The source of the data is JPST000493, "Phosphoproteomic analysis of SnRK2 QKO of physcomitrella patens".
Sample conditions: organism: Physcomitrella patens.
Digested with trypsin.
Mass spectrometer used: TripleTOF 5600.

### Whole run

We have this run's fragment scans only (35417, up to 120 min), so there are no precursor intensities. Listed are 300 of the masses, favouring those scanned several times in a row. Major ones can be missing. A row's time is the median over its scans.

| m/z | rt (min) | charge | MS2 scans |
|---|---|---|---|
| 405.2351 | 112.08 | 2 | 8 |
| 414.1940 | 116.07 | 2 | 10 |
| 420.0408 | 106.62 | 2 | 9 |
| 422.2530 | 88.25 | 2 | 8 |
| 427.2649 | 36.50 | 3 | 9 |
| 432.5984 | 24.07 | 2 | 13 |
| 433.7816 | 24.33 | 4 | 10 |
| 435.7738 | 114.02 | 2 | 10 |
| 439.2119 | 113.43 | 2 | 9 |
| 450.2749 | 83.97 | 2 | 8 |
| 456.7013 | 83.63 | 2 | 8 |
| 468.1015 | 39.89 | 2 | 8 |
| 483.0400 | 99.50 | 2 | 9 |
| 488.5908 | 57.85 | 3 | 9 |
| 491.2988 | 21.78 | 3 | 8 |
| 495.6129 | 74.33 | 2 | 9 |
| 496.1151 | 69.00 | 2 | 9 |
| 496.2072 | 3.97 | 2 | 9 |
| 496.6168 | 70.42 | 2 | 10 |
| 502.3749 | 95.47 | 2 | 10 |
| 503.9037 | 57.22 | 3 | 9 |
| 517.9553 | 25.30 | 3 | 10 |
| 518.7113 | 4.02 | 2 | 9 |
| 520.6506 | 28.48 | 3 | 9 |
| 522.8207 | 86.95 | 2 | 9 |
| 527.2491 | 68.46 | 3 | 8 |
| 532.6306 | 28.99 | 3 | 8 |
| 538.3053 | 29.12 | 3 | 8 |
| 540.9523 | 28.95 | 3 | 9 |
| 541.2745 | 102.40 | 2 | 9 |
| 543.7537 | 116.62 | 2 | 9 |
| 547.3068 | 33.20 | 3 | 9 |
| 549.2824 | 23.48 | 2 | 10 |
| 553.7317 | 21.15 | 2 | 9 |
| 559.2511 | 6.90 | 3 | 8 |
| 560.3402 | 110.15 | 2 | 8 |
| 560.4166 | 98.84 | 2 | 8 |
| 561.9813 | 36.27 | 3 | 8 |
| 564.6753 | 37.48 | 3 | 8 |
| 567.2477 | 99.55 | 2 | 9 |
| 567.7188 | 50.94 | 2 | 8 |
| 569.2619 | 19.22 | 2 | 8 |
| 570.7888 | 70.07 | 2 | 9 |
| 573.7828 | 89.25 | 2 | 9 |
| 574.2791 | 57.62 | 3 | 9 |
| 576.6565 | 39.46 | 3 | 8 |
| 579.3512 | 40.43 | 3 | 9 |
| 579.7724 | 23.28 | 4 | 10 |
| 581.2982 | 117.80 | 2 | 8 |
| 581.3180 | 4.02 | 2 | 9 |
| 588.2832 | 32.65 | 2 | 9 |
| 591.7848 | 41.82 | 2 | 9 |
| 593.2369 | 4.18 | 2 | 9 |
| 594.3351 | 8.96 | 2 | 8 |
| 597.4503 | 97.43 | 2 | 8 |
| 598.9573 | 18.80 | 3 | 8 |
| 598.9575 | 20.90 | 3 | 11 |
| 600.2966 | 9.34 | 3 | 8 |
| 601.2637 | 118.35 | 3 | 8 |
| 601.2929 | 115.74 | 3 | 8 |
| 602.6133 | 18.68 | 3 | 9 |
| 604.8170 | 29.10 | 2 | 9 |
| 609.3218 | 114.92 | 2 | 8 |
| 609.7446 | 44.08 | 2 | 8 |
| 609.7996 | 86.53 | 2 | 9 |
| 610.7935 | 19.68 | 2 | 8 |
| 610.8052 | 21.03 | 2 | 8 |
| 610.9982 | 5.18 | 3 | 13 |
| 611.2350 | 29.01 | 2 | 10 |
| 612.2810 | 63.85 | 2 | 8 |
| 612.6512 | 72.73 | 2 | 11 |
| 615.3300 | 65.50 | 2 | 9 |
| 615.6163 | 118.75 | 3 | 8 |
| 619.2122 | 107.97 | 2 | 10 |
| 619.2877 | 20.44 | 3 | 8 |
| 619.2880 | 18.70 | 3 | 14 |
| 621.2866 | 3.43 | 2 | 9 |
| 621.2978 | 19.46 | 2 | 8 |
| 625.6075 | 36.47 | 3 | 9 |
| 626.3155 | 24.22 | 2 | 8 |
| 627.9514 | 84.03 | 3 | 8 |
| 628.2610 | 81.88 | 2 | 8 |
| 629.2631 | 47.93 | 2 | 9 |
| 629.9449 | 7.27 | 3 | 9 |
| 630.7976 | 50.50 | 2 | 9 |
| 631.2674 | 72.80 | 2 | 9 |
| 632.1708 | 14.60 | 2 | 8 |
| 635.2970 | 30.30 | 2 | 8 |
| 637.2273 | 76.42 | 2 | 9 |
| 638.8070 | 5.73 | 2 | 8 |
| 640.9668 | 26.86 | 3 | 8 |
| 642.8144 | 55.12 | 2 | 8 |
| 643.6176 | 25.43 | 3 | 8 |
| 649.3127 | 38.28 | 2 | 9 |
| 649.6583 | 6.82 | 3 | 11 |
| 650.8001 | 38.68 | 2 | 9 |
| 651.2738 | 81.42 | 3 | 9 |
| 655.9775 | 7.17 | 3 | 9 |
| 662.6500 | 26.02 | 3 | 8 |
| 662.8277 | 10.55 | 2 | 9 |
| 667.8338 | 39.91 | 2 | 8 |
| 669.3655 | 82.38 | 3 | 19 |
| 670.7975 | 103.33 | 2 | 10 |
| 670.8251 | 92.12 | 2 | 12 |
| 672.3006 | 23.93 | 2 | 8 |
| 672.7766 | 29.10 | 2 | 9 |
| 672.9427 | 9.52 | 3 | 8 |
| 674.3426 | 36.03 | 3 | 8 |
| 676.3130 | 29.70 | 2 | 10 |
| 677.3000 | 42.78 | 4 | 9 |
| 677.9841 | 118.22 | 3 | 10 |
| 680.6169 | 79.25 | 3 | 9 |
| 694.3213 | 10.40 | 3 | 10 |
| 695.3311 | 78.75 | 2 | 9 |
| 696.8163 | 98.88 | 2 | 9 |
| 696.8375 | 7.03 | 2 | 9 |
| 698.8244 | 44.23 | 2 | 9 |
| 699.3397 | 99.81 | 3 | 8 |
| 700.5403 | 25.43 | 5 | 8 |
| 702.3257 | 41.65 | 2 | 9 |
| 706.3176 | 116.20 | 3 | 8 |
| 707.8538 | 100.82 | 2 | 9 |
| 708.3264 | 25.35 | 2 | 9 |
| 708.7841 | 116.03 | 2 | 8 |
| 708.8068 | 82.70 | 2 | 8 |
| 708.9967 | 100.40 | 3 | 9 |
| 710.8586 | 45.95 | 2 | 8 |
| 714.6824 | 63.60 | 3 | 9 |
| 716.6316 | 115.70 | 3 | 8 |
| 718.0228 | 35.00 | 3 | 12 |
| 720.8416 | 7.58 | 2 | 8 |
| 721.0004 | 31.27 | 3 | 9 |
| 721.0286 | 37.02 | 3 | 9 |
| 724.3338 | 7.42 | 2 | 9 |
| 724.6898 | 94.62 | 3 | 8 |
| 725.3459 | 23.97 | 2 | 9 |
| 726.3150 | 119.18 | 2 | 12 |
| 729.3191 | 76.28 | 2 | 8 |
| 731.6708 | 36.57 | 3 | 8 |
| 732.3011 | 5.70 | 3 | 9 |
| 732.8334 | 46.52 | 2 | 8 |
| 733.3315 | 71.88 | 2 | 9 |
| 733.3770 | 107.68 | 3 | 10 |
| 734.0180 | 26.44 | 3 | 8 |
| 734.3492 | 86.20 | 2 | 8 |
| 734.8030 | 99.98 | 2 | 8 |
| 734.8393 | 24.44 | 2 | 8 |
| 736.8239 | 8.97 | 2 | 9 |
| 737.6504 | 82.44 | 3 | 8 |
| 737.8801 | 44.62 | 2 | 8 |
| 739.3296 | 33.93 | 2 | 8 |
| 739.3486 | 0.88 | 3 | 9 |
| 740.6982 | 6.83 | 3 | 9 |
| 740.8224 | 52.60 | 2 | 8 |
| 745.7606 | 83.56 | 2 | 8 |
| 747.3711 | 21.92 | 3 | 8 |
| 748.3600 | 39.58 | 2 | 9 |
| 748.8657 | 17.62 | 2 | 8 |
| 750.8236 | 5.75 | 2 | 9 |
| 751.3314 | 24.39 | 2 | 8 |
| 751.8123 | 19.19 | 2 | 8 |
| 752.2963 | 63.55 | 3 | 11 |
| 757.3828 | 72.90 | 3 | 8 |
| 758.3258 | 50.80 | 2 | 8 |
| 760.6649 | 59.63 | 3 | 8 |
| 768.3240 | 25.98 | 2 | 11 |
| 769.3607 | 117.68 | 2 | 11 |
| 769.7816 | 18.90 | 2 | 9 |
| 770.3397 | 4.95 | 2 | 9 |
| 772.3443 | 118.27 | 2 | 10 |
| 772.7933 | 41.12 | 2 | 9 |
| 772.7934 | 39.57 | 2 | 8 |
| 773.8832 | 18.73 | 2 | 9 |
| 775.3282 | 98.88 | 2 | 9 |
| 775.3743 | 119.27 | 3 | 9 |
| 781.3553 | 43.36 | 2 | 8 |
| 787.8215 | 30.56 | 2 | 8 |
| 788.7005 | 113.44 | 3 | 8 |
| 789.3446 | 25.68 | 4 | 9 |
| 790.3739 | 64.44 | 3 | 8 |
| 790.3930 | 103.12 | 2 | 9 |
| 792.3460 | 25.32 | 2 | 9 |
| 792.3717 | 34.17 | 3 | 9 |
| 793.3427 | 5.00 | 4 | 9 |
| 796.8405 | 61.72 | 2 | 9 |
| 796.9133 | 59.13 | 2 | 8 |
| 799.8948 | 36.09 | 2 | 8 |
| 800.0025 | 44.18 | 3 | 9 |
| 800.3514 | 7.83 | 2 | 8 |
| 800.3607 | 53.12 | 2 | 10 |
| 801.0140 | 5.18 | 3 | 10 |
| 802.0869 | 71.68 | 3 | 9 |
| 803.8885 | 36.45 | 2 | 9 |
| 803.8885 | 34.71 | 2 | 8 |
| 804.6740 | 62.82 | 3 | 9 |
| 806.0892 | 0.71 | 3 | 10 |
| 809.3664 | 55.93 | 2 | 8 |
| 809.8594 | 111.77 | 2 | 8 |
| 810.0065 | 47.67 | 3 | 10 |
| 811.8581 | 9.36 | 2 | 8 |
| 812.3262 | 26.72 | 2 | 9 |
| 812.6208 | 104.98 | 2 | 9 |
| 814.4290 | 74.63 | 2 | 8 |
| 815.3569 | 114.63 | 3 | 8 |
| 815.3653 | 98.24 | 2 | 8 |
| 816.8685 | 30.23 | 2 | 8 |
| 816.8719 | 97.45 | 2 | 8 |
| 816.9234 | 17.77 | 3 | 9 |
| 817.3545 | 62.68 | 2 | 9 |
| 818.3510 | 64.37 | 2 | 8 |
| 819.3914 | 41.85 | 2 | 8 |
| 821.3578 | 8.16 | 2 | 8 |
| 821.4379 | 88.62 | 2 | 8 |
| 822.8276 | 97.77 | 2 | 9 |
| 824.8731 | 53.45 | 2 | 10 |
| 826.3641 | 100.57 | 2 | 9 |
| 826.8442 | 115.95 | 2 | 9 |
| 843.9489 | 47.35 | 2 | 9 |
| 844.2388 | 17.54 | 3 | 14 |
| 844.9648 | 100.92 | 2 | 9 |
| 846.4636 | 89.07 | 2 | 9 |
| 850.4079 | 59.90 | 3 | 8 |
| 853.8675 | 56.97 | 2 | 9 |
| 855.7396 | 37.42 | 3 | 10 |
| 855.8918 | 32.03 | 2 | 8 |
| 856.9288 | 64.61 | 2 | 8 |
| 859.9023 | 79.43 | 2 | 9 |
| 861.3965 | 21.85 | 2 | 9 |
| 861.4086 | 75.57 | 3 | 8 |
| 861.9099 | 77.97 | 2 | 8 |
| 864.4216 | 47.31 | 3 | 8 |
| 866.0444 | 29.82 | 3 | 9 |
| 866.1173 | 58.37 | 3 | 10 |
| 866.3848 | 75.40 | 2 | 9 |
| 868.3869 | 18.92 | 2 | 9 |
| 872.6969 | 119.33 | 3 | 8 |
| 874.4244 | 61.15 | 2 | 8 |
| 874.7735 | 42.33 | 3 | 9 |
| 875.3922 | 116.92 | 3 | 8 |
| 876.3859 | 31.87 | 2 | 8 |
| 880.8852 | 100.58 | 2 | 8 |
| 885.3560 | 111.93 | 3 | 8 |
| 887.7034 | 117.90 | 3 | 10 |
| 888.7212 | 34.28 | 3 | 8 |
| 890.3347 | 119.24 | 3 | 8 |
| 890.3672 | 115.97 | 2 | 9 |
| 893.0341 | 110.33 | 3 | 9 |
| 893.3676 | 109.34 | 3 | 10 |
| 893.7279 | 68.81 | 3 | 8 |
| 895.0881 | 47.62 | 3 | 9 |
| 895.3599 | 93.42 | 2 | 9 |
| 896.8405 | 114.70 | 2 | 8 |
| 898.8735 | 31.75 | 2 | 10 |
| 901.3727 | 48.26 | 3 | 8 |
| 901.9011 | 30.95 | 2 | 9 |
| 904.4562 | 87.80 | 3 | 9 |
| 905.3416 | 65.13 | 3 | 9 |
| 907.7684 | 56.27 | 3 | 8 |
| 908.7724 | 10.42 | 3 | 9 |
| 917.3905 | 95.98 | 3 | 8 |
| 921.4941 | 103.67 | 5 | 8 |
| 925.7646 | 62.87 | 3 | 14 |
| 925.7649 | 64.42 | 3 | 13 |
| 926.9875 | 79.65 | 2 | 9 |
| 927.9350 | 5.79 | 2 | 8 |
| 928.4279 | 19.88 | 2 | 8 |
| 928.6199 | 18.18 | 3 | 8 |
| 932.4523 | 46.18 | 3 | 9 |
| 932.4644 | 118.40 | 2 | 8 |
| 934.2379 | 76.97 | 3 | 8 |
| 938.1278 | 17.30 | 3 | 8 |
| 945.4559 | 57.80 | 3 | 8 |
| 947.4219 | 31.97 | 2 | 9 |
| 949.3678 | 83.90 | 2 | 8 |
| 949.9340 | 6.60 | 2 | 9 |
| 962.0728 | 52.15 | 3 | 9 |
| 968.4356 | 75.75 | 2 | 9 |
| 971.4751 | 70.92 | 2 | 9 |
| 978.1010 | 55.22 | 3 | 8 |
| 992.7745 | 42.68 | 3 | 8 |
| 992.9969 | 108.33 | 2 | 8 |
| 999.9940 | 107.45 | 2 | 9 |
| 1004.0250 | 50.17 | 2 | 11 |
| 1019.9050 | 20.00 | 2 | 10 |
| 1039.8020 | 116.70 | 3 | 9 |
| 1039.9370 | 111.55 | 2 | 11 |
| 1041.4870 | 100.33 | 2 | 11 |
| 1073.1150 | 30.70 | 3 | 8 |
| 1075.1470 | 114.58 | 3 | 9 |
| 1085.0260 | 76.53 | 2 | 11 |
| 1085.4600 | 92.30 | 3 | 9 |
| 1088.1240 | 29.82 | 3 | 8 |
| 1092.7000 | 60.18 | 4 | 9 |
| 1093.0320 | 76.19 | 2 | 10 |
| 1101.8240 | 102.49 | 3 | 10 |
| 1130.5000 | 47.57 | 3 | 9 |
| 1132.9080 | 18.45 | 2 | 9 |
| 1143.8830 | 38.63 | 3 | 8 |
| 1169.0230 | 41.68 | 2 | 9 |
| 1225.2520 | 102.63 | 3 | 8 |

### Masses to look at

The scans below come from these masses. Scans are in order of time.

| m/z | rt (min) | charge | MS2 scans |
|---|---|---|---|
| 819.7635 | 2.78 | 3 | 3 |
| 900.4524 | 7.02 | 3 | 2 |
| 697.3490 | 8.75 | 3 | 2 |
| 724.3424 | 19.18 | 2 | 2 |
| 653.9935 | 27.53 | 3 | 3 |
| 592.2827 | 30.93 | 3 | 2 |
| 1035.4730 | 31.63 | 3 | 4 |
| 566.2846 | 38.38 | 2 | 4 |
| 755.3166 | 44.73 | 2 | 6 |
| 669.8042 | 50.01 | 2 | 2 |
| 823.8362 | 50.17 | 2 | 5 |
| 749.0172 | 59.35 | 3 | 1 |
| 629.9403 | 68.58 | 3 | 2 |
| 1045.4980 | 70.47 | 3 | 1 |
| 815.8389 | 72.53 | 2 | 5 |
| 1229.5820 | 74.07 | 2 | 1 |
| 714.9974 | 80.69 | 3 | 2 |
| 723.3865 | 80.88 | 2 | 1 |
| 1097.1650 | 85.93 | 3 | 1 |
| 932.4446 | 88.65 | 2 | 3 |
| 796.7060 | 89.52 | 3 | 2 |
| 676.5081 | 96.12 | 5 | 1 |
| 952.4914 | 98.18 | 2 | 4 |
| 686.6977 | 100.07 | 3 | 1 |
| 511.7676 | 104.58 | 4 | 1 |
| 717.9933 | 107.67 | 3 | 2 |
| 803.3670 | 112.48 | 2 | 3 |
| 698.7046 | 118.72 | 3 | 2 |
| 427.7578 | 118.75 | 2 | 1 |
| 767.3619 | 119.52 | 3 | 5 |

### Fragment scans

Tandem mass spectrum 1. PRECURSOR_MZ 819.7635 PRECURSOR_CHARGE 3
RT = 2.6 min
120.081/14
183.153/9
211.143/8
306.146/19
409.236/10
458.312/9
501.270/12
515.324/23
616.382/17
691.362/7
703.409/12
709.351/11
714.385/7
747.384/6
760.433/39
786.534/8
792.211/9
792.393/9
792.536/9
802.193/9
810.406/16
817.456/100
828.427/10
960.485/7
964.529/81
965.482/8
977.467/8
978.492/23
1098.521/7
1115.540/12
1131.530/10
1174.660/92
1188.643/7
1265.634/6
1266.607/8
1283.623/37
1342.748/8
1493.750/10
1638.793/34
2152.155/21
Best match: GFTPPTLNADTPAPIFGGSTGGLLR [high, 99%]
Interpreted peaks:
m/z 120.081: immonium F
m/z 211.143: int. PI
m/z 306.146: b3
m/z 409.236: y9++
m/z 458.312: y4
m/z 515.324: y5
m/z 616.382: y6
m/z 703.409: y7
m/z 714.385: b7
m/z 760.433: y8
m/z 810.406: b8-H2O
m/z 817.456: y9
m/z 828.427: b8
m/z 964.529: y10
m/z 1098.521: b11-NH3
m/z 1115.540: b11
m/z 1174.660: y12
m/z 1265.634: b13-H2O
m/z 1266.607: b13-NH3
m/z 1283.623: b13
m/z 1342.748: y14
m/z 1493.750: b15
m/z 2152.155: y22

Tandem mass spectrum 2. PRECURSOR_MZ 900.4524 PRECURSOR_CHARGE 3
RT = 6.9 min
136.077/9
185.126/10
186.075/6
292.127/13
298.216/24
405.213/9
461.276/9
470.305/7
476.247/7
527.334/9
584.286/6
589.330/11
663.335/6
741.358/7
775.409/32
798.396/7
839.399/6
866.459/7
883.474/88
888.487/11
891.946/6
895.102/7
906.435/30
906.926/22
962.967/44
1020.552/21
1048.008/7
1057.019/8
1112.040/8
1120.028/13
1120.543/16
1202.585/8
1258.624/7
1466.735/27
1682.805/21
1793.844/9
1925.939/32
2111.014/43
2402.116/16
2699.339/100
Best match: AIIYQWIESEGQNFHPC(+57.02)VGPVVR [high, 99%]
Interpreted peaks:
m/z 136.077: immonium Y
m/z 185.126: b2
m/z 292.127: int. YQ
m/z 298.216: b3
m/z 405.213: int. IYQ
m/z 461.276: b4
m/z 470.305: y4
m/z 527.334: y5
m/z 589.330: b5
m/z 775.409: b6
m/z 798.396: y14++
m/z 866.459: y8-NH3
m/z 883.474: y8
m/z 888.487: b7
m/z 906.435: y16++
m/z 962.967: y17++
m/z 1020.552: y9
m/z 1120.028: y19++
m/z 1466.735: y13
m/z 1682.805: y15
m/z 1793.844: y16-H2O
m/z 2111.014: y18
m/z 2402.116: y20
m/z 2699.339: prec

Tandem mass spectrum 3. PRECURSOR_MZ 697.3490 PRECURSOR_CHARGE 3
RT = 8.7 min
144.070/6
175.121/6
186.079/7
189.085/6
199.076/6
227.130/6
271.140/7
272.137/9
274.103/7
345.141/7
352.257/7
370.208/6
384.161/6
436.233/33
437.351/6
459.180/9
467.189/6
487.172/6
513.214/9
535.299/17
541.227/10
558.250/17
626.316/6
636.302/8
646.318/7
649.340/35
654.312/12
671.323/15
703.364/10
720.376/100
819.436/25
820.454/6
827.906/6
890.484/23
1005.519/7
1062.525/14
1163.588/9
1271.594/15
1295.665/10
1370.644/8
Best match: DTAGNVLQQTGDAVANVFNR [high, 99%]
Interpreted peaks:
m/z 175.121: y1
m/z 189.085: a2
m/z 271.140: int. GNV
m/z 272.137: y2-NH3
m/z 274.103: int. TGD
m/z 345.141: b4
m/z 370.208: int. LQQ
m/z 436.233: y3
m/z 459.180: b5
m/z 535.299: y4
m/z 541.227: b6-NH3
m/z 558.250: b6
m/z 646.318: y12++
m/z 649.340: y5
m/z 654.312: b7-NH3
m/z 671.323: b7
m/z 703.364: y6-NH3
m/z 720.376: y6
m/z 819.436: y7
m/z 890.484: y8
m/z 1005.519: y9
m/z 1062.525: y10
m/z 1163.588: y11
m/z 1271.594: b13
m/z 1370.644: b14

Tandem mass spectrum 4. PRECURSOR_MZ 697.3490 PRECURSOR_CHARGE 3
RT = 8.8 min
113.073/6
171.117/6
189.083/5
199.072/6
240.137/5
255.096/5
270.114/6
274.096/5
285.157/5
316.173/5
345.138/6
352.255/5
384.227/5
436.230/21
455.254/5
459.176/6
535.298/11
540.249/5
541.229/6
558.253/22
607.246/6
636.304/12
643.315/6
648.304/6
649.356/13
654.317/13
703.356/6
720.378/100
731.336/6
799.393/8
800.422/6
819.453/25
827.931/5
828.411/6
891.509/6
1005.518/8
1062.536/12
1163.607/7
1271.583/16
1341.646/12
Same precursor as scan 3 and at about the same time. Recurring here: scan 3's b6, b13, y3, y4, y6, y7, y9 and y10.
Best match: DTAGNVLQQTGDAVANVFNR [high, 99%]
Interpreted peaks:
m/z 199.072: b2-H2O
m/z 285.157: int. VAN
m/z 345.138: b4
m/z 384.227: int. GNVL
m/z 436.230: y3
m/z 459.176: b5
m/z 535.298: y4
m/z 540.249: b6-H2O
m/z 541.229: b6-NH3
m/z 558.253: b6
m/z 654.317: b7-NH3
m/z 703.356: y6-NH3
m/z 720.378: y6
m/z 799.393: b8
m/z 819.453: y7
m/z 1005.518: y9
m/z 1062.536: y10
m/z 1271.583: b13

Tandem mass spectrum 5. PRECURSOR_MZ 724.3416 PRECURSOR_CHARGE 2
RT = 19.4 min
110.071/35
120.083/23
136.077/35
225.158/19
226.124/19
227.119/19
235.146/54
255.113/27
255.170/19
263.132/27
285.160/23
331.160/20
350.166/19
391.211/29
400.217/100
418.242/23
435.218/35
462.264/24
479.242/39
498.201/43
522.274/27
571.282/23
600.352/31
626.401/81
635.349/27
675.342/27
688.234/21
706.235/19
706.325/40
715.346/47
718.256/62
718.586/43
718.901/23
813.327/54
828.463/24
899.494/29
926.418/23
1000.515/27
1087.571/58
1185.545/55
Best match: VYSTALDSLPSS(+79.97)K [medium, 80%]; or VYSTALDSLPS(+79.97)SK [very low, 20%]
The fragments leave the site open.
Interpreted peaks (best match):
m/z 136.077: immonium Y
m/z 235.146: a2
m/z 350.166: b3
m/z 400.217: y4-H3PO4
m/z 498.201: y4
m/z 635.349: b6
m/z 675.342: prec-H3PO4++
m/z 715.346: prec-H2O++
m/z 813.327: y7
m/z 828.463: y8-H3PO4
m/z 899.494: y9-H3PO4
m/z 926.418: y8
m/z 1000.515: y10-H3PO4
m/z 1087.571: y11-H3PO4
m/z 1185.545: y11

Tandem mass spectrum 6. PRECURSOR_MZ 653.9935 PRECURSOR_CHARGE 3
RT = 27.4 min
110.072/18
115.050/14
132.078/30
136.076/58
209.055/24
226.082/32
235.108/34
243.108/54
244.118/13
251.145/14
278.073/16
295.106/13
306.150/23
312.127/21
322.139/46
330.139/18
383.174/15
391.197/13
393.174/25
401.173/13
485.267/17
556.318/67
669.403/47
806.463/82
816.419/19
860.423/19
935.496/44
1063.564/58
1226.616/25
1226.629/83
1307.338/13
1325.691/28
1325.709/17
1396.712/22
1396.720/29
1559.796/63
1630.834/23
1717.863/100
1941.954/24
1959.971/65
Best match: NQSAYAVYQEHLANRPV [high, 99%]
Interpreted peaks:
m/z 110.072: immonium H
m/z 136.076: immonium Y
m/z 226.082: b2-NH3
m/z 235.108: int. AY
m/z 243.108: b2
m/z 312.127: b3-H2O
m/z 322.139: int. SAY
m/z 330.139: b3
m/z 383.174: b4-H2O
m/z 391.197: int. VYQ
m/z 393.174: int. SAYA
m/z 401.173: b4
m/z 556.318: y5
m/z 669.403: y6
m/z 806.463: y7
m/z 935.496: y8
m/z 1063.564: y9
m/z 1226.629: y10
m/z 1325.691: y11
m/z 1396.720: y12
m/z 1559.796: y13
m/z 1630.834: y14
m/z 1717.863: y15
m/z 1959.971: prec

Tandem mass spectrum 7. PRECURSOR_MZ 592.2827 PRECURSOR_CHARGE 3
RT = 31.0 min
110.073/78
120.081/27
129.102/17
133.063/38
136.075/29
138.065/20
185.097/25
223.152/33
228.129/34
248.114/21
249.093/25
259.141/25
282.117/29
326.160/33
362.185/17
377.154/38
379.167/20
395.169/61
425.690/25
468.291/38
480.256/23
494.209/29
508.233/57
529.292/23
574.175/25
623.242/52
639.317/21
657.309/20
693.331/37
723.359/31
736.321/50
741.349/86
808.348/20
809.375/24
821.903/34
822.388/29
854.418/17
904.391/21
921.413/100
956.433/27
Best match: DPSGHEINALEQHITN [fairly high, 90%]
Interpreted peaks:
m/z 110.073: immonium H
m/z 133.063: y1
m/z 395.169: int. EQH
m/z 425.690: b8++
m/z 480.256: int. QHIT
m/z 494.209: b5
m/z 623.242: b6
m/z 723.359: y6-H2O
m/z 736.321: b7
m/z 741.349: y6
m/z 821.903: b15++
m/z 904.391: b9-NH3
m/z 921.413: b9

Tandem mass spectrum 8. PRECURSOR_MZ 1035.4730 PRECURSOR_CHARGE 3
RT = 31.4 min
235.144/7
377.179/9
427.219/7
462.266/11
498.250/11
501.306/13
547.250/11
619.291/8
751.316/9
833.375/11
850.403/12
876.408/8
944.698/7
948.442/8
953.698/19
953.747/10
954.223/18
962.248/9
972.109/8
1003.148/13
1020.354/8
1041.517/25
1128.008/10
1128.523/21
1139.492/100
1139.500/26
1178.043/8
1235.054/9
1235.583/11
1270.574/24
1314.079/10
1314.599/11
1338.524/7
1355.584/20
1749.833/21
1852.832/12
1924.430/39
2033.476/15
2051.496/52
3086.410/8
Best match: VYNTSADVTM(+15.99)DAAPTVEAIPSTDAS(+79.97)PEKK [medium, 70%]; or VYNTSADVTM(+15.99)DAAPTVEAIPST(+79.97)DASPEKK [very low, 10%]; or VYNTSADVTM(+15.99)DAAPTVEAIPS(+79.97)TDASPEKK [very low, 10%]
The fragments leave the site open.
Interpreted peaks (best match):
m/z 235.144: a2
m/z 377.179: b3
m/z 427.219: int. PTVE
m/z 501.306: y4
m/z 547.250: b5-H2O
m/z 751.316: b7
m/z 833.375: b8-NH3
m/z 850.403: b8
m/z 1041.517: y10-H3PO4
m/z 1128.008: y21++
m/z 1139.500: y10
m/z 1235.054: y23++
m/z 1270.574: y24++
m/z 1314.079: y25++
m/z 1355.584: b13
m/z 1749.833: y16
m/z 1852.832: b18

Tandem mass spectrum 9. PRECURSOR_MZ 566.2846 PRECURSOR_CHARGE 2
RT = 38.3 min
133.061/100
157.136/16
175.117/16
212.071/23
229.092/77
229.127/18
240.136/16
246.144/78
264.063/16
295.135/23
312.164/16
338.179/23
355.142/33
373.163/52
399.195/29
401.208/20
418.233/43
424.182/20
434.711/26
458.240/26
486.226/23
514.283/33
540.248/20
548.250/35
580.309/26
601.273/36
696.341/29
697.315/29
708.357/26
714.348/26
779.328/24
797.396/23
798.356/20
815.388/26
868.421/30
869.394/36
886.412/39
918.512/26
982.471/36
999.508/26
Best match: NNSGIDITALN [high, 99%]
Interpreted peaks:
m/z 133.061: y1
m/z 212.071: b2-NH3
m/z 229.092: b2
m/z 246.144: y2
m/z 355.142: b4-H2O
m/z 401.208: y4-NH3
m/z 418.233: y4
m/z 486.226: b5
m/z 514.283: y5-NH3
m/z 696.341: b7-H2O
m/z 697.315: b7-NH3
m/z 714.348: b7
m/z 798.356: b8-NH3
m/z 815.388: b8
m/z 868.421: b9-H2O
m/z 869.394: b9-NH3
m/z 886.412: b9
m/z 982.471: b10-NH3
m/z 999.508: b10

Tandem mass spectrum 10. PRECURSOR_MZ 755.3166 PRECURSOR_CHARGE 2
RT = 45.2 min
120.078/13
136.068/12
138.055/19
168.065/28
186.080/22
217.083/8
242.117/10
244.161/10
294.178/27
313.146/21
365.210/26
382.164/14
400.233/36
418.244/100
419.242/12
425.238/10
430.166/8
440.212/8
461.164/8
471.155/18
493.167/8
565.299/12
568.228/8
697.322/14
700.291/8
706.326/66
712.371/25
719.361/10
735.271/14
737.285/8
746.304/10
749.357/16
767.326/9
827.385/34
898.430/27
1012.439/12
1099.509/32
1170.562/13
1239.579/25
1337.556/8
Best match: TAS(+79.97)ASNADFEAAFK [medium, 80%]; or T(+79.97)ASASNADFEAAFK [very low, 15%]
The fragments leave the site open.
Interpreted peaks (best match):
m/z 120.078: immonium F
m/z 242.117: b3-H3PO4
m/z 294.178: y2
m/z 313.146: b4-H3PO4
m/z 418.244: y4-H2O
m/z 565.299: y5
m/z 700.291: b8-H3PO4
m/z 706.326: prec-H3PO4++
m/z 712.371: y6
m/z 746.304: prec-H2O++
m/z 827.385: y7
m/z 898.430: y8
m/z 1099.509: y10
m/z 1170.562: y11
m/z 1239.579: y12-H3PO4
m/z 1337.556: y12

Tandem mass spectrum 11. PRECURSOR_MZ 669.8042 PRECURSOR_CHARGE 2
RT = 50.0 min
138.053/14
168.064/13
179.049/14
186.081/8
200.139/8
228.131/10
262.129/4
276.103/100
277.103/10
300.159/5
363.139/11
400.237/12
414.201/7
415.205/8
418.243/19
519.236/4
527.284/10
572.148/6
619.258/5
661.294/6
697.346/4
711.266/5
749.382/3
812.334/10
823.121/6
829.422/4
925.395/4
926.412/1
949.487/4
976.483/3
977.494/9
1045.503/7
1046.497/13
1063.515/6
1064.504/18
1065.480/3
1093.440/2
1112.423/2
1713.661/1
Best match: NIGEITSGGFSPC(+57.02) [high, 99%]
Interpreted peaks:
m/z 179.049: y1
m/z 200.139: a2
m/z 228.131: b2
m/z 276.103: y2
m/z 300.159: int. IGE
m/z 363.139: y3
m/z 414.201: b4
m/z 527.284: b5
m/z 661.294: prec-NH3++
m/z 697.346: b7-H2O
m/z 711.266: y7
m/z 812.334: y8
m/z 829.422: b9
m/z 925.395: y9
m/z 976.483: b10
m/z 1045.503: b11-H2O
m/z 1046.497: b11-NH3
m/z 1063.515: b11

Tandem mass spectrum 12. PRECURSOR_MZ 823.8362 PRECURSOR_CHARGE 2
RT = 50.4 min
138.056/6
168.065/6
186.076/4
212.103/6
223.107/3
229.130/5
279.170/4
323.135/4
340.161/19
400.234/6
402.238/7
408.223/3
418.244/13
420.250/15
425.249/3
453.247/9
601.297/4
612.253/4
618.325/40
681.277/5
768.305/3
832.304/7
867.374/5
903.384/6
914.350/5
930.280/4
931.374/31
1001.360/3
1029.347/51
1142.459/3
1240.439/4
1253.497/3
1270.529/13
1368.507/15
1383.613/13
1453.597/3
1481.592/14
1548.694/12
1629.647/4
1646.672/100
Best match: S(+79.97)YSNM(+15.99)HNVPNQLF [low, 50%]; or SYS(+79.97)NM(+15.99)HNVPNQLF [very low, 35%]; or something else [very low, 15%]
The fragments leave the site open.
Interpreted peaks (best match):
m/z 212.103: int. PN
m/z 279.170: y2
m/z 340.161: int. PNQ
m/z 453.247: int. PNQL
m/z 601.297: y5-NH3
m/z 618.325: y5
m/z 832.304: b7-H3PO4
m/z 930.280: b7
m/z 931.374: b8-H3PO4
m/z 1001.360: a8
m/z 1029.347: b8
m/z 1142.459: b10-H3PO4
m/z 1240.439: b10
m/z 1270.529: b11-H3PO4
m/z 1368.507: b11
m/z 1383.613: b12-H3PO4
m/z 1453.597: a12
m/z 1481.592: b12
m/z 1646.672: prec

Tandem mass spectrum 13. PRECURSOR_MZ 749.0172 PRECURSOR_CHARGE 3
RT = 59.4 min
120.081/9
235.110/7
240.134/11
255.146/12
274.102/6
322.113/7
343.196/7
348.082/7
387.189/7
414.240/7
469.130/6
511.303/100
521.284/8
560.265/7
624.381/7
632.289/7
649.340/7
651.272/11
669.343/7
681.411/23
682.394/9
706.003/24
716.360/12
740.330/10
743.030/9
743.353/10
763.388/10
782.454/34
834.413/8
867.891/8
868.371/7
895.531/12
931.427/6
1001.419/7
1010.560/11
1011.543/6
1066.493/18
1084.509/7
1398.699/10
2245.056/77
Best match: DC(+305.07)HELGKFDLTGIPAAPR [very low, 35%]; or something else [medium, 65%]
Interpreted peaks:
m/z 120.081: immonium F
m/z 240.134: int. PAA
m/z 255.146: y2-NH3
m/z 387.189: int. DLTG
m/z 414.240: y4
m/z 511.303: y5
m/z 624.381: y6
m/z 681.411: y7
m/z 743.353: prec-NH3+++
m/z 782.454: y8
m/z 867.891: b13++
m/z 895.531: y9
m/z 1010.560: y10

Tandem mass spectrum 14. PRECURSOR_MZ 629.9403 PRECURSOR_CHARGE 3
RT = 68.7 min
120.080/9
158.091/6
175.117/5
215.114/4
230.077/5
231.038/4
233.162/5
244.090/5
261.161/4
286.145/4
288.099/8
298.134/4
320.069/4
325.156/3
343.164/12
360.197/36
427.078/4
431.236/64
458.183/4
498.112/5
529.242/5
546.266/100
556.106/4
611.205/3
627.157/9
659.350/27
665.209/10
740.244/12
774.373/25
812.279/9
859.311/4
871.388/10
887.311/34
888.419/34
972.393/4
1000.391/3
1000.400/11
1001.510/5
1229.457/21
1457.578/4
Best match: MC(+305.07)SLFINDLDAGAGR [fairly high, 85%]; or something else [very low, 15%]
Interpreted peaks:
m/z 120.080: immonium F
m/z 158.091: y1-NH3
m/z 175.117: y1
m/z 215.114: y2-NH3
m/z 230.077: int. ND
m/z 261.161: int. LF
m/z 343.164: int. IND
m/z 360.197: y4
m/z 431.236: y5
m/z 529.242: y6-NH3
m/z 546.266: y6
m/z 627.157: b3
m/z 659.350: y7
m/z 740.244: b4
m/z 774.373: y8
m/z 859.311: a5
m/z 871.388: y9-NH3
m/z 887.311: b5
m/z 888.419: y9
m/z 1000.391: b6
m/z 1001.510: y10
m/z 1229.457: b8
m/z 1457.578: b10

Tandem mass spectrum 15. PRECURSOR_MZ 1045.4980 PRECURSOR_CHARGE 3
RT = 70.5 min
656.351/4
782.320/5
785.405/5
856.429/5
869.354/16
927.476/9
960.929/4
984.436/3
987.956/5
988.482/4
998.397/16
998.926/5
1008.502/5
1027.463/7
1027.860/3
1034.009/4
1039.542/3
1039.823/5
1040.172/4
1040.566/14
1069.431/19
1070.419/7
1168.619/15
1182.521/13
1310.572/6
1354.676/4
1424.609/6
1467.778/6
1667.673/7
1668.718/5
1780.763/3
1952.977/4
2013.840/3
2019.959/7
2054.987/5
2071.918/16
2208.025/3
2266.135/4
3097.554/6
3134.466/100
Best match: KIEDAVEAAIQWLDQNQLAESDEFEDK [high, 99%]
Interpreted peaks:
m/z 656.351: b6
m/z 782.320: y6
m/z 785.405: b7
m/z 856.429: b8
m/z 869.354: y7
m/z 927.476: b9
m/z 998.397: y8
m/z 1039.823: prec-NH3+++
m/z 1040.566: b10
m/z 1069.431: y9
m/z 1168.619: b11
m/z 1182.521: y10
m/z 1310.572: y11
m/z 1354.676: b12
m/z 1424.609: y12
m/z 1467.778: b13
m/z 1667.673: y14
m/z 1780.763: y15
m/z 1952.977: b17
m/z 2208.025: y18
m/z 2266.135: b20
m/z 3134.466: prec

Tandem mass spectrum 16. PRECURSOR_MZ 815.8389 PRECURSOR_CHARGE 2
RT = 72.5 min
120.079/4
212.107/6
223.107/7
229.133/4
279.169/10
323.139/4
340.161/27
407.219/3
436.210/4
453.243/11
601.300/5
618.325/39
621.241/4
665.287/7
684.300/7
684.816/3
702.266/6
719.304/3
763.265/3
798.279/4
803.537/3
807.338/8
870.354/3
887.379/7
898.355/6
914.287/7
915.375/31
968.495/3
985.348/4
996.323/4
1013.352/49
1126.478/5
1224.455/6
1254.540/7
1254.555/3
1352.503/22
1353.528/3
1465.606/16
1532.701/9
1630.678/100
Best match: SYS(+79.97)NMHNVPNQLF [low, 50%]; or S(+79.97)YSNMHNVPNQLF [low, 45%]
The fragments leave the site open.
Interpreted peaks (best match):
m/z 120.079: immonium F
m/z 223.107: a2
m/z 279.169: y2
m/z 340.161: int. PNQ
m/z 453.243: int. PNQL
m/z 601.300: y5-NH3
m/z 618.325: y5
m/z 684.300: b12-H3PO4++
m/z 702.266: b6-H3PO4
m/z 807.338: prec-NH3++
m/z 914.287: b7
m/z 915.375: b8-H3PO4
m/z 968.495: y8
m/z 996.323: b8-NH3
m/z 1013.352: b8
m/z 1126.478: b10-H3PO4
m/z 1224.455: b10
m/z 1254.540: b11-H3PO4
m/z 1352.503: b11
m/z 1465.606: b12
m/z 1630.678: prec

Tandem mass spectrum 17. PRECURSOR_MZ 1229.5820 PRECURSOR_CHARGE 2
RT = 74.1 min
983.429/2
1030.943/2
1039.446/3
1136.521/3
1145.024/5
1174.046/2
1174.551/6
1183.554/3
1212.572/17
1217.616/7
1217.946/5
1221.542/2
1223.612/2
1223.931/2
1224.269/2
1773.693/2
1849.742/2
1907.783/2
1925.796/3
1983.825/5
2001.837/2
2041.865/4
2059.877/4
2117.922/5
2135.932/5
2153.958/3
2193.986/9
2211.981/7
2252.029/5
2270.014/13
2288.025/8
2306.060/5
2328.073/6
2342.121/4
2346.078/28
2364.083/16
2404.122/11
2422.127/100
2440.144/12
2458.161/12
Best match: none found

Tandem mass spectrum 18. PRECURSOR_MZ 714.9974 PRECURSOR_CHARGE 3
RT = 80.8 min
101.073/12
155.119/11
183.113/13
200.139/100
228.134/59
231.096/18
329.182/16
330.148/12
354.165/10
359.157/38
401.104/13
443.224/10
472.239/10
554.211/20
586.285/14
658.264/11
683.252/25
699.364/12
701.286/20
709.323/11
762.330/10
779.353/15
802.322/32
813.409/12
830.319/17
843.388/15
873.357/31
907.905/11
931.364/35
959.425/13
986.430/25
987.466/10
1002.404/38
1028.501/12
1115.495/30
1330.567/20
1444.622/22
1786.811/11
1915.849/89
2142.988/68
Best match: NITEQINSQLATFC(+305.07)QK [fairly high, 85%]; or something else [very low, 15%]
Interpreted peaks:
m/z 200.139: a2
m/z 228.134: b2
m/z 231.096: int. TE
m/z 329.182: b3
m/z 359.157: int. TEQ
m/z 443.224: int. QINS
m/z 472.239: int. ITEQ
m/z 586.285: b5
m/z 683.252: y3
m/z 699.364: b6
m/z 709.323: prec-NH3+++
m/z 779.353: y11++
m/z 813.409: b7
m/z 830.319: y4
m/z 843.388: y12++
m/z 907.905: y13++
m/z 931.364: y5
m/z 1002.404: y6
m/z 1028.501: b9
m/z 1115.495: y7
m/z 1330.567: y9
m/z 1444.622: y10
m/z 1915.849: y14
m/z 2142.988: prec

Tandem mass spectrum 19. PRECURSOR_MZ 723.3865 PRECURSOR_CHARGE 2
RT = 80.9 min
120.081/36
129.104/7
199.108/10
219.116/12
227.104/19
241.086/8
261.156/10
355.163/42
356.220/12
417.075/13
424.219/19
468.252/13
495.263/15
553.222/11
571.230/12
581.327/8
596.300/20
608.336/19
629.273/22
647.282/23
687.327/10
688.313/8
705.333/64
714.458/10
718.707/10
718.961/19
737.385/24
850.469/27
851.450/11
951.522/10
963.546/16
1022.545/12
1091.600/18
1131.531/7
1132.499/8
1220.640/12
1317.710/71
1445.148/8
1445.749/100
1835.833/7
Best match: GAPEQILELAYNK [high, 99%]
Interpreted peaks:
m/z 199.108: int. PE-CO
m/z 227.104: int. PE
m/z 261.156: y2
m/z 355.163: b4
m/z 356.220: int. ILE
m/z 424.219: y3
m/z 495.263: y4
m/z 581.327: int. PEQIL
m/z 596.300: b6
m/z 608.336: y5
m/z 737.385: y6
m/z 850.469: y7
m/z 951.522: b9
m/z 963.546: y8
m/z 1022.545: b10
m/z 1091.600: y9
m/z 1220.640: y10
m/z 1317.710: y11

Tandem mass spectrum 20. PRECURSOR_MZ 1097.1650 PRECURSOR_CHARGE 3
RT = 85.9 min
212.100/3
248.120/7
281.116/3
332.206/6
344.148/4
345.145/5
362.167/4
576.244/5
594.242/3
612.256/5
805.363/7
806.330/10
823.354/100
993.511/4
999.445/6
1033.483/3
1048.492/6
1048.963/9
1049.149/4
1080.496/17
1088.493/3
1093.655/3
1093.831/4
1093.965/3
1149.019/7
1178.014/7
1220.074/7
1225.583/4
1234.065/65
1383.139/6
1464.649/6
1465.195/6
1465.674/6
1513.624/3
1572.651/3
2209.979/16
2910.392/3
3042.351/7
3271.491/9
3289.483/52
Best match: ESATEQEVHAAAM(+15.99)AANAHNFISGLPNSYNTQ [fairly high, 85%]; or something else [very low, 15%]
Interpreted peaks:
m/z 212.100: int. PN
m/z 248.120: y2
m/z 345.145: y3-NH3
m/z 362.167: y3
m/z 594.242: y5-H2O
m/z 612.256: y5
m/z 805.363: y7-H2O
m/z 806.330: y7-NH3
m/z 823.354: y7
m/z 1033.483: y19++
m/z 1048.963: b20++
m/z 1080.496: y10
m/z 1149.019: b22++
m/z 1234.065: b24++
m/z 1383.139: b27++
m/z 1464.649: b28++
m/z 2209.979: b21
m/z 3042.351: b29
m/z 3289.483: prec

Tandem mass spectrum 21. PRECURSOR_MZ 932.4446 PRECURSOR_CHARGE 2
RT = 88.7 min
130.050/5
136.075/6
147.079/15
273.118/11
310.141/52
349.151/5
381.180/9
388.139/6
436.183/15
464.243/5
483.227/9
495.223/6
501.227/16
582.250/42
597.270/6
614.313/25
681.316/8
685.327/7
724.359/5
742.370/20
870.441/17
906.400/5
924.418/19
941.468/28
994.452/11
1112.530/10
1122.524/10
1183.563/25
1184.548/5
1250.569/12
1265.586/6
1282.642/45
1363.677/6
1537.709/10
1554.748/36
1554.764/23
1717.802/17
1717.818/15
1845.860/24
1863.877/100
Best match: DSAGGLLQQAGNAVSNAYQ [high, 99%]
Interpreted peaks:
m/z 130.050: y1-NH3
m/z 136.075: immonium Y
m/z 147.079: y1
m/z 273.118: int. SNA
m/z 310.141: y2
m/z 349.151: int. NAY
m/z 381.180: y3
m/z 388.139: b5
m/z 436.183: int. SNAY
m/z 483.227: b6-H2O
m/z 495.223: y4
m/z 501.227: b6
m/z 582.250: y5
m/z 614.313: b7
m/z 681.316: y6
m/z 724.359: b8-H2O
m/z 742.370: b8
m/z 870.441: b9
m/z 906.400: y9-NH3
m/z 941.468: b10
m/z 994.452: y10
m/z 1112.530: b12
m/z 1122.524: y11
m/z 1183.563: b13
m/z 1250.569: y12
m/z 1282.642: b14
m/z 1363.677: y13
m/z 1537.709: b17-NH3
m/z 1554.748: b17
m/z 1717.818: b18
m/z 1863.877: prec

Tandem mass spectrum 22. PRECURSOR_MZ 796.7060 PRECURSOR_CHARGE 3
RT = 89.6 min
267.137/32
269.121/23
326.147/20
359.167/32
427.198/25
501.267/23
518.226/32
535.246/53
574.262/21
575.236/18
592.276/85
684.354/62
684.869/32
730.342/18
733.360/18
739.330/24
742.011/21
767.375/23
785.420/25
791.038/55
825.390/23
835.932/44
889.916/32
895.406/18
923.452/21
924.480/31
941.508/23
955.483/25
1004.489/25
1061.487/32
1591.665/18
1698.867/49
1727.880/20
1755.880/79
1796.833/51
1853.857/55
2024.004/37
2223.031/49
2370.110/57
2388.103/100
Best match: RSDAILERPPS(+79.97)YPSFGPGNTF [fairly high, 95%]
Interpreted peaks:
m/z 267.137: y2
m/z 326.147: int. GPGN
m/z 359.167: b3
m/z 518.226: y5-NH3
m/z 535.246: y5
m/z 574.262: y6-H2O
m/z 575.236: y6-NH3
m/z 592.276: y6
m/z 684.354: b12-H3PO4++
m/z 733.360: b12++
m/z 739.330: y7
m/z 785.420: b7
m/z 791.038: prec-NH3+++
m/z 825.390: b14++
m/z 889.916: b15-H2O++
m/z 924.480: b8-NH3
m/z 941.508: b8
m/z 955.483: b18-H3PO4++
m/z 1004.489: b18++
m/z 1061.487: b19++
m/z 1698.867: b15-H3PO4
m/z 1755.880: b16-H3PO4
m/z 1796.833: b15
m/z 1853.857: b16
m/z 2024.004: b19-H3PO4
m/z 2223.031: b20
m/z 2388.103: prec

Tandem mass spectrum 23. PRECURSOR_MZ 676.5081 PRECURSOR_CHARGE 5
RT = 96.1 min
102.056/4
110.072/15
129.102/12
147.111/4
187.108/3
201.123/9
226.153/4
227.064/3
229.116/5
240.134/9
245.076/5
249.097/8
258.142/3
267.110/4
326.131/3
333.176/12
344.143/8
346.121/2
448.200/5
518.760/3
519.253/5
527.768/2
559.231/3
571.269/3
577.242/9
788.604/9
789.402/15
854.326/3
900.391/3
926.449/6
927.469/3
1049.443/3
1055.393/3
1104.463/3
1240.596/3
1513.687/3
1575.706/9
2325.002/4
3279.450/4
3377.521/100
Best match: VEDVEKPKTEDAEEHETGDADQHLVEDGEK [fairly high, 90%]
Interpreted peaks:
m/z 102.056: immonium E
m/z 110.072: immonium H
m/z 129.102: y1-H2O
m/z 147.111: y1
m/z 201.123: a2
m/z 226.153: int. KP
m/z 227.064: int. ED-H2O
m/z 229.116: b2
m/z 245.076: int. ED
m/z 249.097: int. EH-H2O
m/z 258.142: y2-H2O
m/z 267.110: int. EH
m/z 326.131: b3-H2O
m/z 333.176: y3
m/z 344.143: b3
m/z 346.121: int. TED
m/z 448.200: y4
m/z 518.760: y9-H2O++
m/z 519.253: y9-NH3++
m/z 527.768: y9++
m/z 559.231: y5-H2O
m/z 571.269: int. PKTED
m/z 577.242: y5
m/z 789.402: y7
m/z 926.449: y8
m/z 1240.596: y11
m/z 1513.687: y14
m/z 1575.706: y28++
m/z 2325.002: b21
m/z 3279.450: y29

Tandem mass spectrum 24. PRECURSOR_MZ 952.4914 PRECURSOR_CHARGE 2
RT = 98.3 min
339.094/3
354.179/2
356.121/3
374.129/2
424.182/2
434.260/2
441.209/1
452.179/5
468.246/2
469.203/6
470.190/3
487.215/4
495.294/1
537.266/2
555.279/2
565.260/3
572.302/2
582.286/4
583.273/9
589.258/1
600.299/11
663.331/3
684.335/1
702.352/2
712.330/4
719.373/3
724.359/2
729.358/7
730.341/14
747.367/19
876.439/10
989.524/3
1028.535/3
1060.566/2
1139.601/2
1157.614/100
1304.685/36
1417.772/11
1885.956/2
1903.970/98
Best match: DNGSLLFPAINVNDSVTK [high, 99%]
Interpreted peaks:
m/z 356.121: b4-H2O
m/z 374.129: b4
m/z 434.260: y4
m/z 469.203: b5-H2O
m/z 470.190: b5-NH3
m/z 487.215: b5
m/z 495.294: int. PAINV
m/z 572.302: a6
m/z 582.286: b6-H2O
m/z 583.273: b6-NH3
m/z 600.299: b6
m/z 663.331: y6
m/z 719.373: a7
m/z 729.358: b7-H2O
m/z 730.341: b7-NH3
m/z 747.367: b7
m/z 876.439: y8
m/z 989.524: y9
m/z 1028.535: b10
m/z 1060.566: y10
m/z 1139.601: y11-H2O
m/z 1157.614: y11
m/z 1304.685: y12
m/z 1417.772: y13
m/z 1903.970: prec

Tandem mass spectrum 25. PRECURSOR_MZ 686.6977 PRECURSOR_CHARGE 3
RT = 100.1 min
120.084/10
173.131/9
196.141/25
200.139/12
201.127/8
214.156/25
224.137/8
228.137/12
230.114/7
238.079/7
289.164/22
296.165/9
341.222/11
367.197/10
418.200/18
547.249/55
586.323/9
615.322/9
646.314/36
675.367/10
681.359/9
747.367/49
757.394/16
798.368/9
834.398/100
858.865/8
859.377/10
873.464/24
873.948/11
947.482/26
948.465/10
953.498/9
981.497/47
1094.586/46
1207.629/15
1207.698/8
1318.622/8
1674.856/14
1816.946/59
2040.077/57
Best match: QIAASLREELLSTVEENR [high, 99%]
Interpreted peaks:
m/z 214.156: a2
m/z 224.137: b2-H2O
m/z 230.114: int. AAS
m/z 289.164: y2
m/z 296.165: b3-NH3
m/z 367.197: b4-NH3
m/z 418.200: y3
m/z 547.249: y4
m/z 646.314: y5
m/z 747.367: y6
m/z 834.398: y7
m/z 873.464: y15++
m/z 947.482: y8
m/z 981.497: b9-NH3
m/z 1094.586: b10-NH3
m/z 1318.622: y11
m/z 1674.856: y14
m/z 1816.946: y16

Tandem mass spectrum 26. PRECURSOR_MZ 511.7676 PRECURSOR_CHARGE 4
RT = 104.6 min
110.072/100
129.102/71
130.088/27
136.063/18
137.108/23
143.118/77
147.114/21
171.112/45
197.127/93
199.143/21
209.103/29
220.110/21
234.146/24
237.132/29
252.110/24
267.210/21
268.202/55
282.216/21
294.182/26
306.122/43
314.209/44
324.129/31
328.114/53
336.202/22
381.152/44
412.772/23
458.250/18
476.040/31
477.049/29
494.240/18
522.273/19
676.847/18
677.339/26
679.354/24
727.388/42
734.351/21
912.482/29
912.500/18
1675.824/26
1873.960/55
Best match: AVVVHADPDDLGKGGHELSK [fairly high, 90%]
Interpreted peaks:
m/z 110.072: immonium H
m/z 129.102: y1-H2O
m/z 130.088: y1-NH3
m/z 143.118: a2
m/z 147.114: y1
m/z 171.112: b2
m/z 234.146: y2
m/z 252.110: int. GGH
m/z 328.114: int. DPD
m/z 381.152: int. GGHE
m/z 676.847: y13++
m/z 679.354: b14-NH3++
m/z 727.388: y7
m/z 734.351: y14++
m/z 912.482: y9
m/z 1675.824: y16
m/z 1873.960: y18

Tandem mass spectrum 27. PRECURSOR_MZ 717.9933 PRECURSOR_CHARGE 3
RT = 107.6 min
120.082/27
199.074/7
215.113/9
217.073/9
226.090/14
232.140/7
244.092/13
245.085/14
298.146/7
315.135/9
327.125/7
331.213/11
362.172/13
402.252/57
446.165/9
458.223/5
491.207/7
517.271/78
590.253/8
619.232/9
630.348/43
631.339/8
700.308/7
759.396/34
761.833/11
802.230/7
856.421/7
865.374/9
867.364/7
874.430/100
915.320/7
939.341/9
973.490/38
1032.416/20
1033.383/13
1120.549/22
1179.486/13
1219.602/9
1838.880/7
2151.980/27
Best match: ENAPC(+305.07)IVFVDEIDAVGR [fairly high, 85%]; or something else [very low, 15%]
Interpreted peaks:
m/z 120.082: immonium F
m/z 215.113: y2-NH3
m/z 232.140: y2
m/z 244.092: b2
m/z 315.135: b3
m/z 331.213: y3
m/z 362.172: int. FVD
m/z 402.252: y4
m/z 517.271: y5
m/z 630.348: y6
m/z 759.396: y7
m/z 856.421: y8-H2O
m/z 874.430: y8
m/z 915.320: b6-H2O
m/z 973.490: y9
m/z 1032.416: b7
m/z 1120.549: y10
m/z 1179.486: b8

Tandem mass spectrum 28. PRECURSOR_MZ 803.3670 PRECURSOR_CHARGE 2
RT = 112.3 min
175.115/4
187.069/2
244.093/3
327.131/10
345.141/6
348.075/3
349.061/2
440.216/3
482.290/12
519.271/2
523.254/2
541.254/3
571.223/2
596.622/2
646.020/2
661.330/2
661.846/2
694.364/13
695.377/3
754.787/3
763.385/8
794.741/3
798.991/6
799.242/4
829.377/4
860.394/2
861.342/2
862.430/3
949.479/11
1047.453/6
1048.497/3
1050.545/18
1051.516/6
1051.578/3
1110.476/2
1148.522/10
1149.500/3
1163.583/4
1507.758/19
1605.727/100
Best match: DAGTITSVS(+79.97)PDHGIR [fairly high, 95%]
Interpreted peaks:
m/z 187.069: b2
m/z 244.093: b3
m/z 327.131: b4-H2O
m/z 345.141: b4
m/z 440.216: b5-H2O
m/z 482.290: y4
m/z 541.254: b6-H2O
m/z 694.364: y6
m/z 763.385: y7-H3PO4
m/z 949.479: y9-H3PO4
m/z 1047.453: y9
m/z 1050.545: y10-H3PO4
m/z 1148.522: y10
m/z 1605.727: prec

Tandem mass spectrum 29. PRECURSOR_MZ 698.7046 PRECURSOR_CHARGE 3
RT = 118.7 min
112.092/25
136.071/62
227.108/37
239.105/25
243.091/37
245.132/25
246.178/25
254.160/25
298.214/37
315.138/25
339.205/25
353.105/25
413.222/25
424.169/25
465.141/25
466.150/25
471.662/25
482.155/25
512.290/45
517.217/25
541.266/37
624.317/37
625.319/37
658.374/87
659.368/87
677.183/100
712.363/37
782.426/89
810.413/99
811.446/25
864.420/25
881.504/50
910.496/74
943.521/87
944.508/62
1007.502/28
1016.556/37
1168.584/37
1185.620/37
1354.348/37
Best match: NRPQAGSVVNGAGEVPVSEVK [fairly high, 90%]
Interpreted peaks:
m/z 246.178: y2
m/z 624.317: b6
m/z 658.374: y6
m/z 782.426: a8
m/z 810.413: b8
m/z 943.521: y9
m/z 1168.584: y12-NH3
m/z 1185.620: y12

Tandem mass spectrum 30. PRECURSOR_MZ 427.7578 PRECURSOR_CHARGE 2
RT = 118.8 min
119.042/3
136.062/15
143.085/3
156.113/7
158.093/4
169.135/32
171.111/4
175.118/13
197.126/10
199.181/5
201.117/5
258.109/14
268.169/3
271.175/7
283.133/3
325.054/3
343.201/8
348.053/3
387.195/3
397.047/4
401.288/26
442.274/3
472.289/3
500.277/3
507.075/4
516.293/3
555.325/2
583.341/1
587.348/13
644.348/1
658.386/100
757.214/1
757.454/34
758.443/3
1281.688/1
Best match: PVAADILR [high, 98%]
Interpreted peaks:
m/z 158.093: y1-NH3
m/z 169.135: a2
m/z 171.111: int. VA
m/z 175.118: y1
m/z 197.126: b2
m/z 258.109: int. AAD
m/z 271.175: y2-NH3
m/z 401.288: y3
m/z 587.348: y5
m/z 658.386: y6
m/z 757.454: y7

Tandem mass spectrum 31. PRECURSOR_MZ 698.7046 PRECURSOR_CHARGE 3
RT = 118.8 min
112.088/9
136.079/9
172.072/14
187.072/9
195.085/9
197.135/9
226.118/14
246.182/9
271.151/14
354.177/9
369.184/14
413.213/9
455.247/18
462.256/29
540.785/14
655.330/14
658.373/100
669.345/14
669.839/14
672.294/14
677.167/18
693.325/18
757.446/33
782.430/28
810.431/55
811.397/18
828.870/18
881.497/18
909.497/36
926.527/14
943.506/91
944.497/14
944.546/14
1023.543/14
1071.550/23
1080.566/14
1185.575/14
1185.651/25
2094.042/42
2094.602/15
Same precursor as scan 29 and at about the same time. Shared peaks include that scan's b8, y2, y6 and y9.
Best match: NRPQAGSVVNGAGEVPVSEVK [high, 99%]
Interpreted peaks:
m/z 112.088: immonium R-NH3
m/z 136.079: b2++
m/z 172.072: int. NG
m/z 187.072: int. GE
m/z 226.118: int. PQ
m/z 246.182: y2
m/z 271.151: b2
m/z 354.177: int. PQAG
m/z 455.247: b9++
m/z 462.256: y4
m/z 540.785: b11++
m/z 658.373: y6
m/z 757.446: y7
m/z 782.430: a8
m/z 810.431: b8
m/z 881.497: a9
m/z 909.497: b9
m/z 943.506: y9
m/z 1023.543: b10
m/z 1071.550: y11
m/z 1080.566: b11

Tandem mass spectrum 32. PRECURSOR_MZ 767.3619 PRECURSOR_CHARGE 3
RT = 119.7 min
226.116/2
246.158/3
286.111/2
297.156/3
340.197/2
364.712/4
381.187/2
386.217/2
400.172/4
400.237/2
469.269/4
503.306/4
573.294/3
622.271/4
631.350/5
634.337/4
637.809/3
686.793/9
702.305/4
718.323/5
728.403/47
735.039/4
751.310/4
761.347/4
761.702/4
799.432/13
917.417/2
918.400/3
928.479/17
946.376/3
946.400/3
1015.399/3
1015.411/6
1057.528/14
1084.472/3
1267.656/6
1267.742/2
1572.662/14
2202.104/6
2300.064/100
Best match: RRSS(+79.97)YSESPLEEAPQASVAR [low, 60%]; or RRSSYS(+79.97)ESPLEEAPQASVAR [very low, 20%]; or RRS(+79.97)SYSESPLEEAPQASVAR [very low, 10%]; or RRSSYSES(+79.97)PLEEAPQASVAR [very low, 5%]
The fragments leave the site open.
Interpreted peaks (best match):
m/z 226.116: int. PQ
m/z 246.158: y2
m/z 297.156: int. APQ
m/z 364.712: y7++
m/z 400.172: b6-H2O++
m/z 400.237: b3
m/z 469.269: b4-H3PO4
m/z 573.294: b10-H3PO4++
m/z 622.271: b10++
m/z 631.350: y6
m/z 634.337: y12++
m/z 637.809: b11-H3PO4++
m/z 686.793: b11++
m/z 728.403: y7
m/z 751.310: b12++
m/z 761.347: prec-H2O+++
m/z 799.432: y8
m/z 928.479: y9
m/z 946.376: b7
m/z 1015.399: b8-H2O
m/z 1057.528: y10
m/z 1267.656: y12
m/z 1572.662: b13
m/z 2300.064: prec

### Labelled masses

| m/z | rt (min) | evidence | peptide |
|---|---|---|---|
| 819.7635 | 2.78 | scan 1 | GFTPPTLNADTPAPIFGGSTGGLLR |
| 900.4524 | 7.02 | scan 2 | AIIYQWIESEGQNFHPC(+57.02)VGPVVR |
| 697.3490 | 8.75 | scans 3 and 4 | DTAGNVLQQTGDAVANVFNR |
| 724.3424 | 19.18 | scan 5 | VYSTALDSLPSS(+79.97)K (site uncertain) |
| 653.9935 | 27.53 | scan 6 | NQSAYAVYQEHLANRPV |
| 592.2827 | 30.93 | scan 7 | DPSGHEINALEQHITN |
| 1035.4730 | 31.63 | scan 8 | VYNTSADVTM(+15.99)DAAPTVEAIPSTDAS(+79.97)PEKK (site uncertain) |
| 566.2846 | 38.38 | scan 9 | NNSGIDITALN |
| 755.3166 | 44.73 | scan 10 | TAS(+79.97)ASNADFEAAFK (site uncertain) |
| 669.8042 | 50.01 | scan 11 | NIGEITSGGFSPC(+57.02) |
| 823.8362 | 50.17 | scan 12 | S(+79.97)YSNM(+15.99)HNVPNQLF (site uncertain) |
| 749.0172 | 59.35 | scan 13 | DC(+305.07)HELGKFDLTGIPAAPR (only a guess) |
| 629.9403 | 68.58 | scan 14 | MC(+305.07)SLFINDLDAGAGR |
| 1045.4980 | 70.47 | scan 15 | KIEDAVEAAIQWLDQNQLAESDEFEDK |
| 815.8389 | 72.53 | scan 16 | SYS(+79.97)NMHNVPNQLF (site uncertain) |
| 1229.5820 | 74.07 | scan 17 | unlabelled |
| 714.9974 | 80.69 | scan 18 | NITEQINSQLATFC(+305.07)QK |
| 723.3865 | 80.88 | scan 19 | GAPEQILELAYNK |
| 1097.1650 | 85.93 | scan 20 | ESATEQEVHAAAM(+15.99)AANAHNFISGLPNSYNTQ |
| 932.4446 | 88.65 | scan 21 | DSAGGLLQQAGNAVSNAYQ |
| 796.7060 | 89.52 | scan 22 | RSDAILERPPS(+79.97)YPSFGPGNTF |
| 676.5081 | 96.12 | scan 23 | VEDVEKPKTEDAEEHETGDADQHLVEDGEK |
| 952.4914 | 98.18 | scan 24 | DNGSLLFPAINVNDSVTK |
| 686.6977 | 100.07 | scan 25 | QIAASLREELLSTVEENR |
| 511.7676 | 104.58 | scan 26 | AVVVHADPDDLGKGGHELSK |
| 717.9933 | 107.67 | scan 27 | ENAPC(+305.07)IVFVDEIDAVGR |
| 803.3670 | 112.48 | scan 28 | DAGTITSVS(+79.97)PDHGIR |
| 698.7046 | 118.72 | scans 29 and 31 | NRPQAGSVVNGAGEVPVSEVK |
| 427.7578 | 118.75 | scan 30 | PVAADILR |
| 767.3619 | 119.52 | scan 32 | RRSS(+79.97)YSESPLEEAPQASVAR (site uncertain) |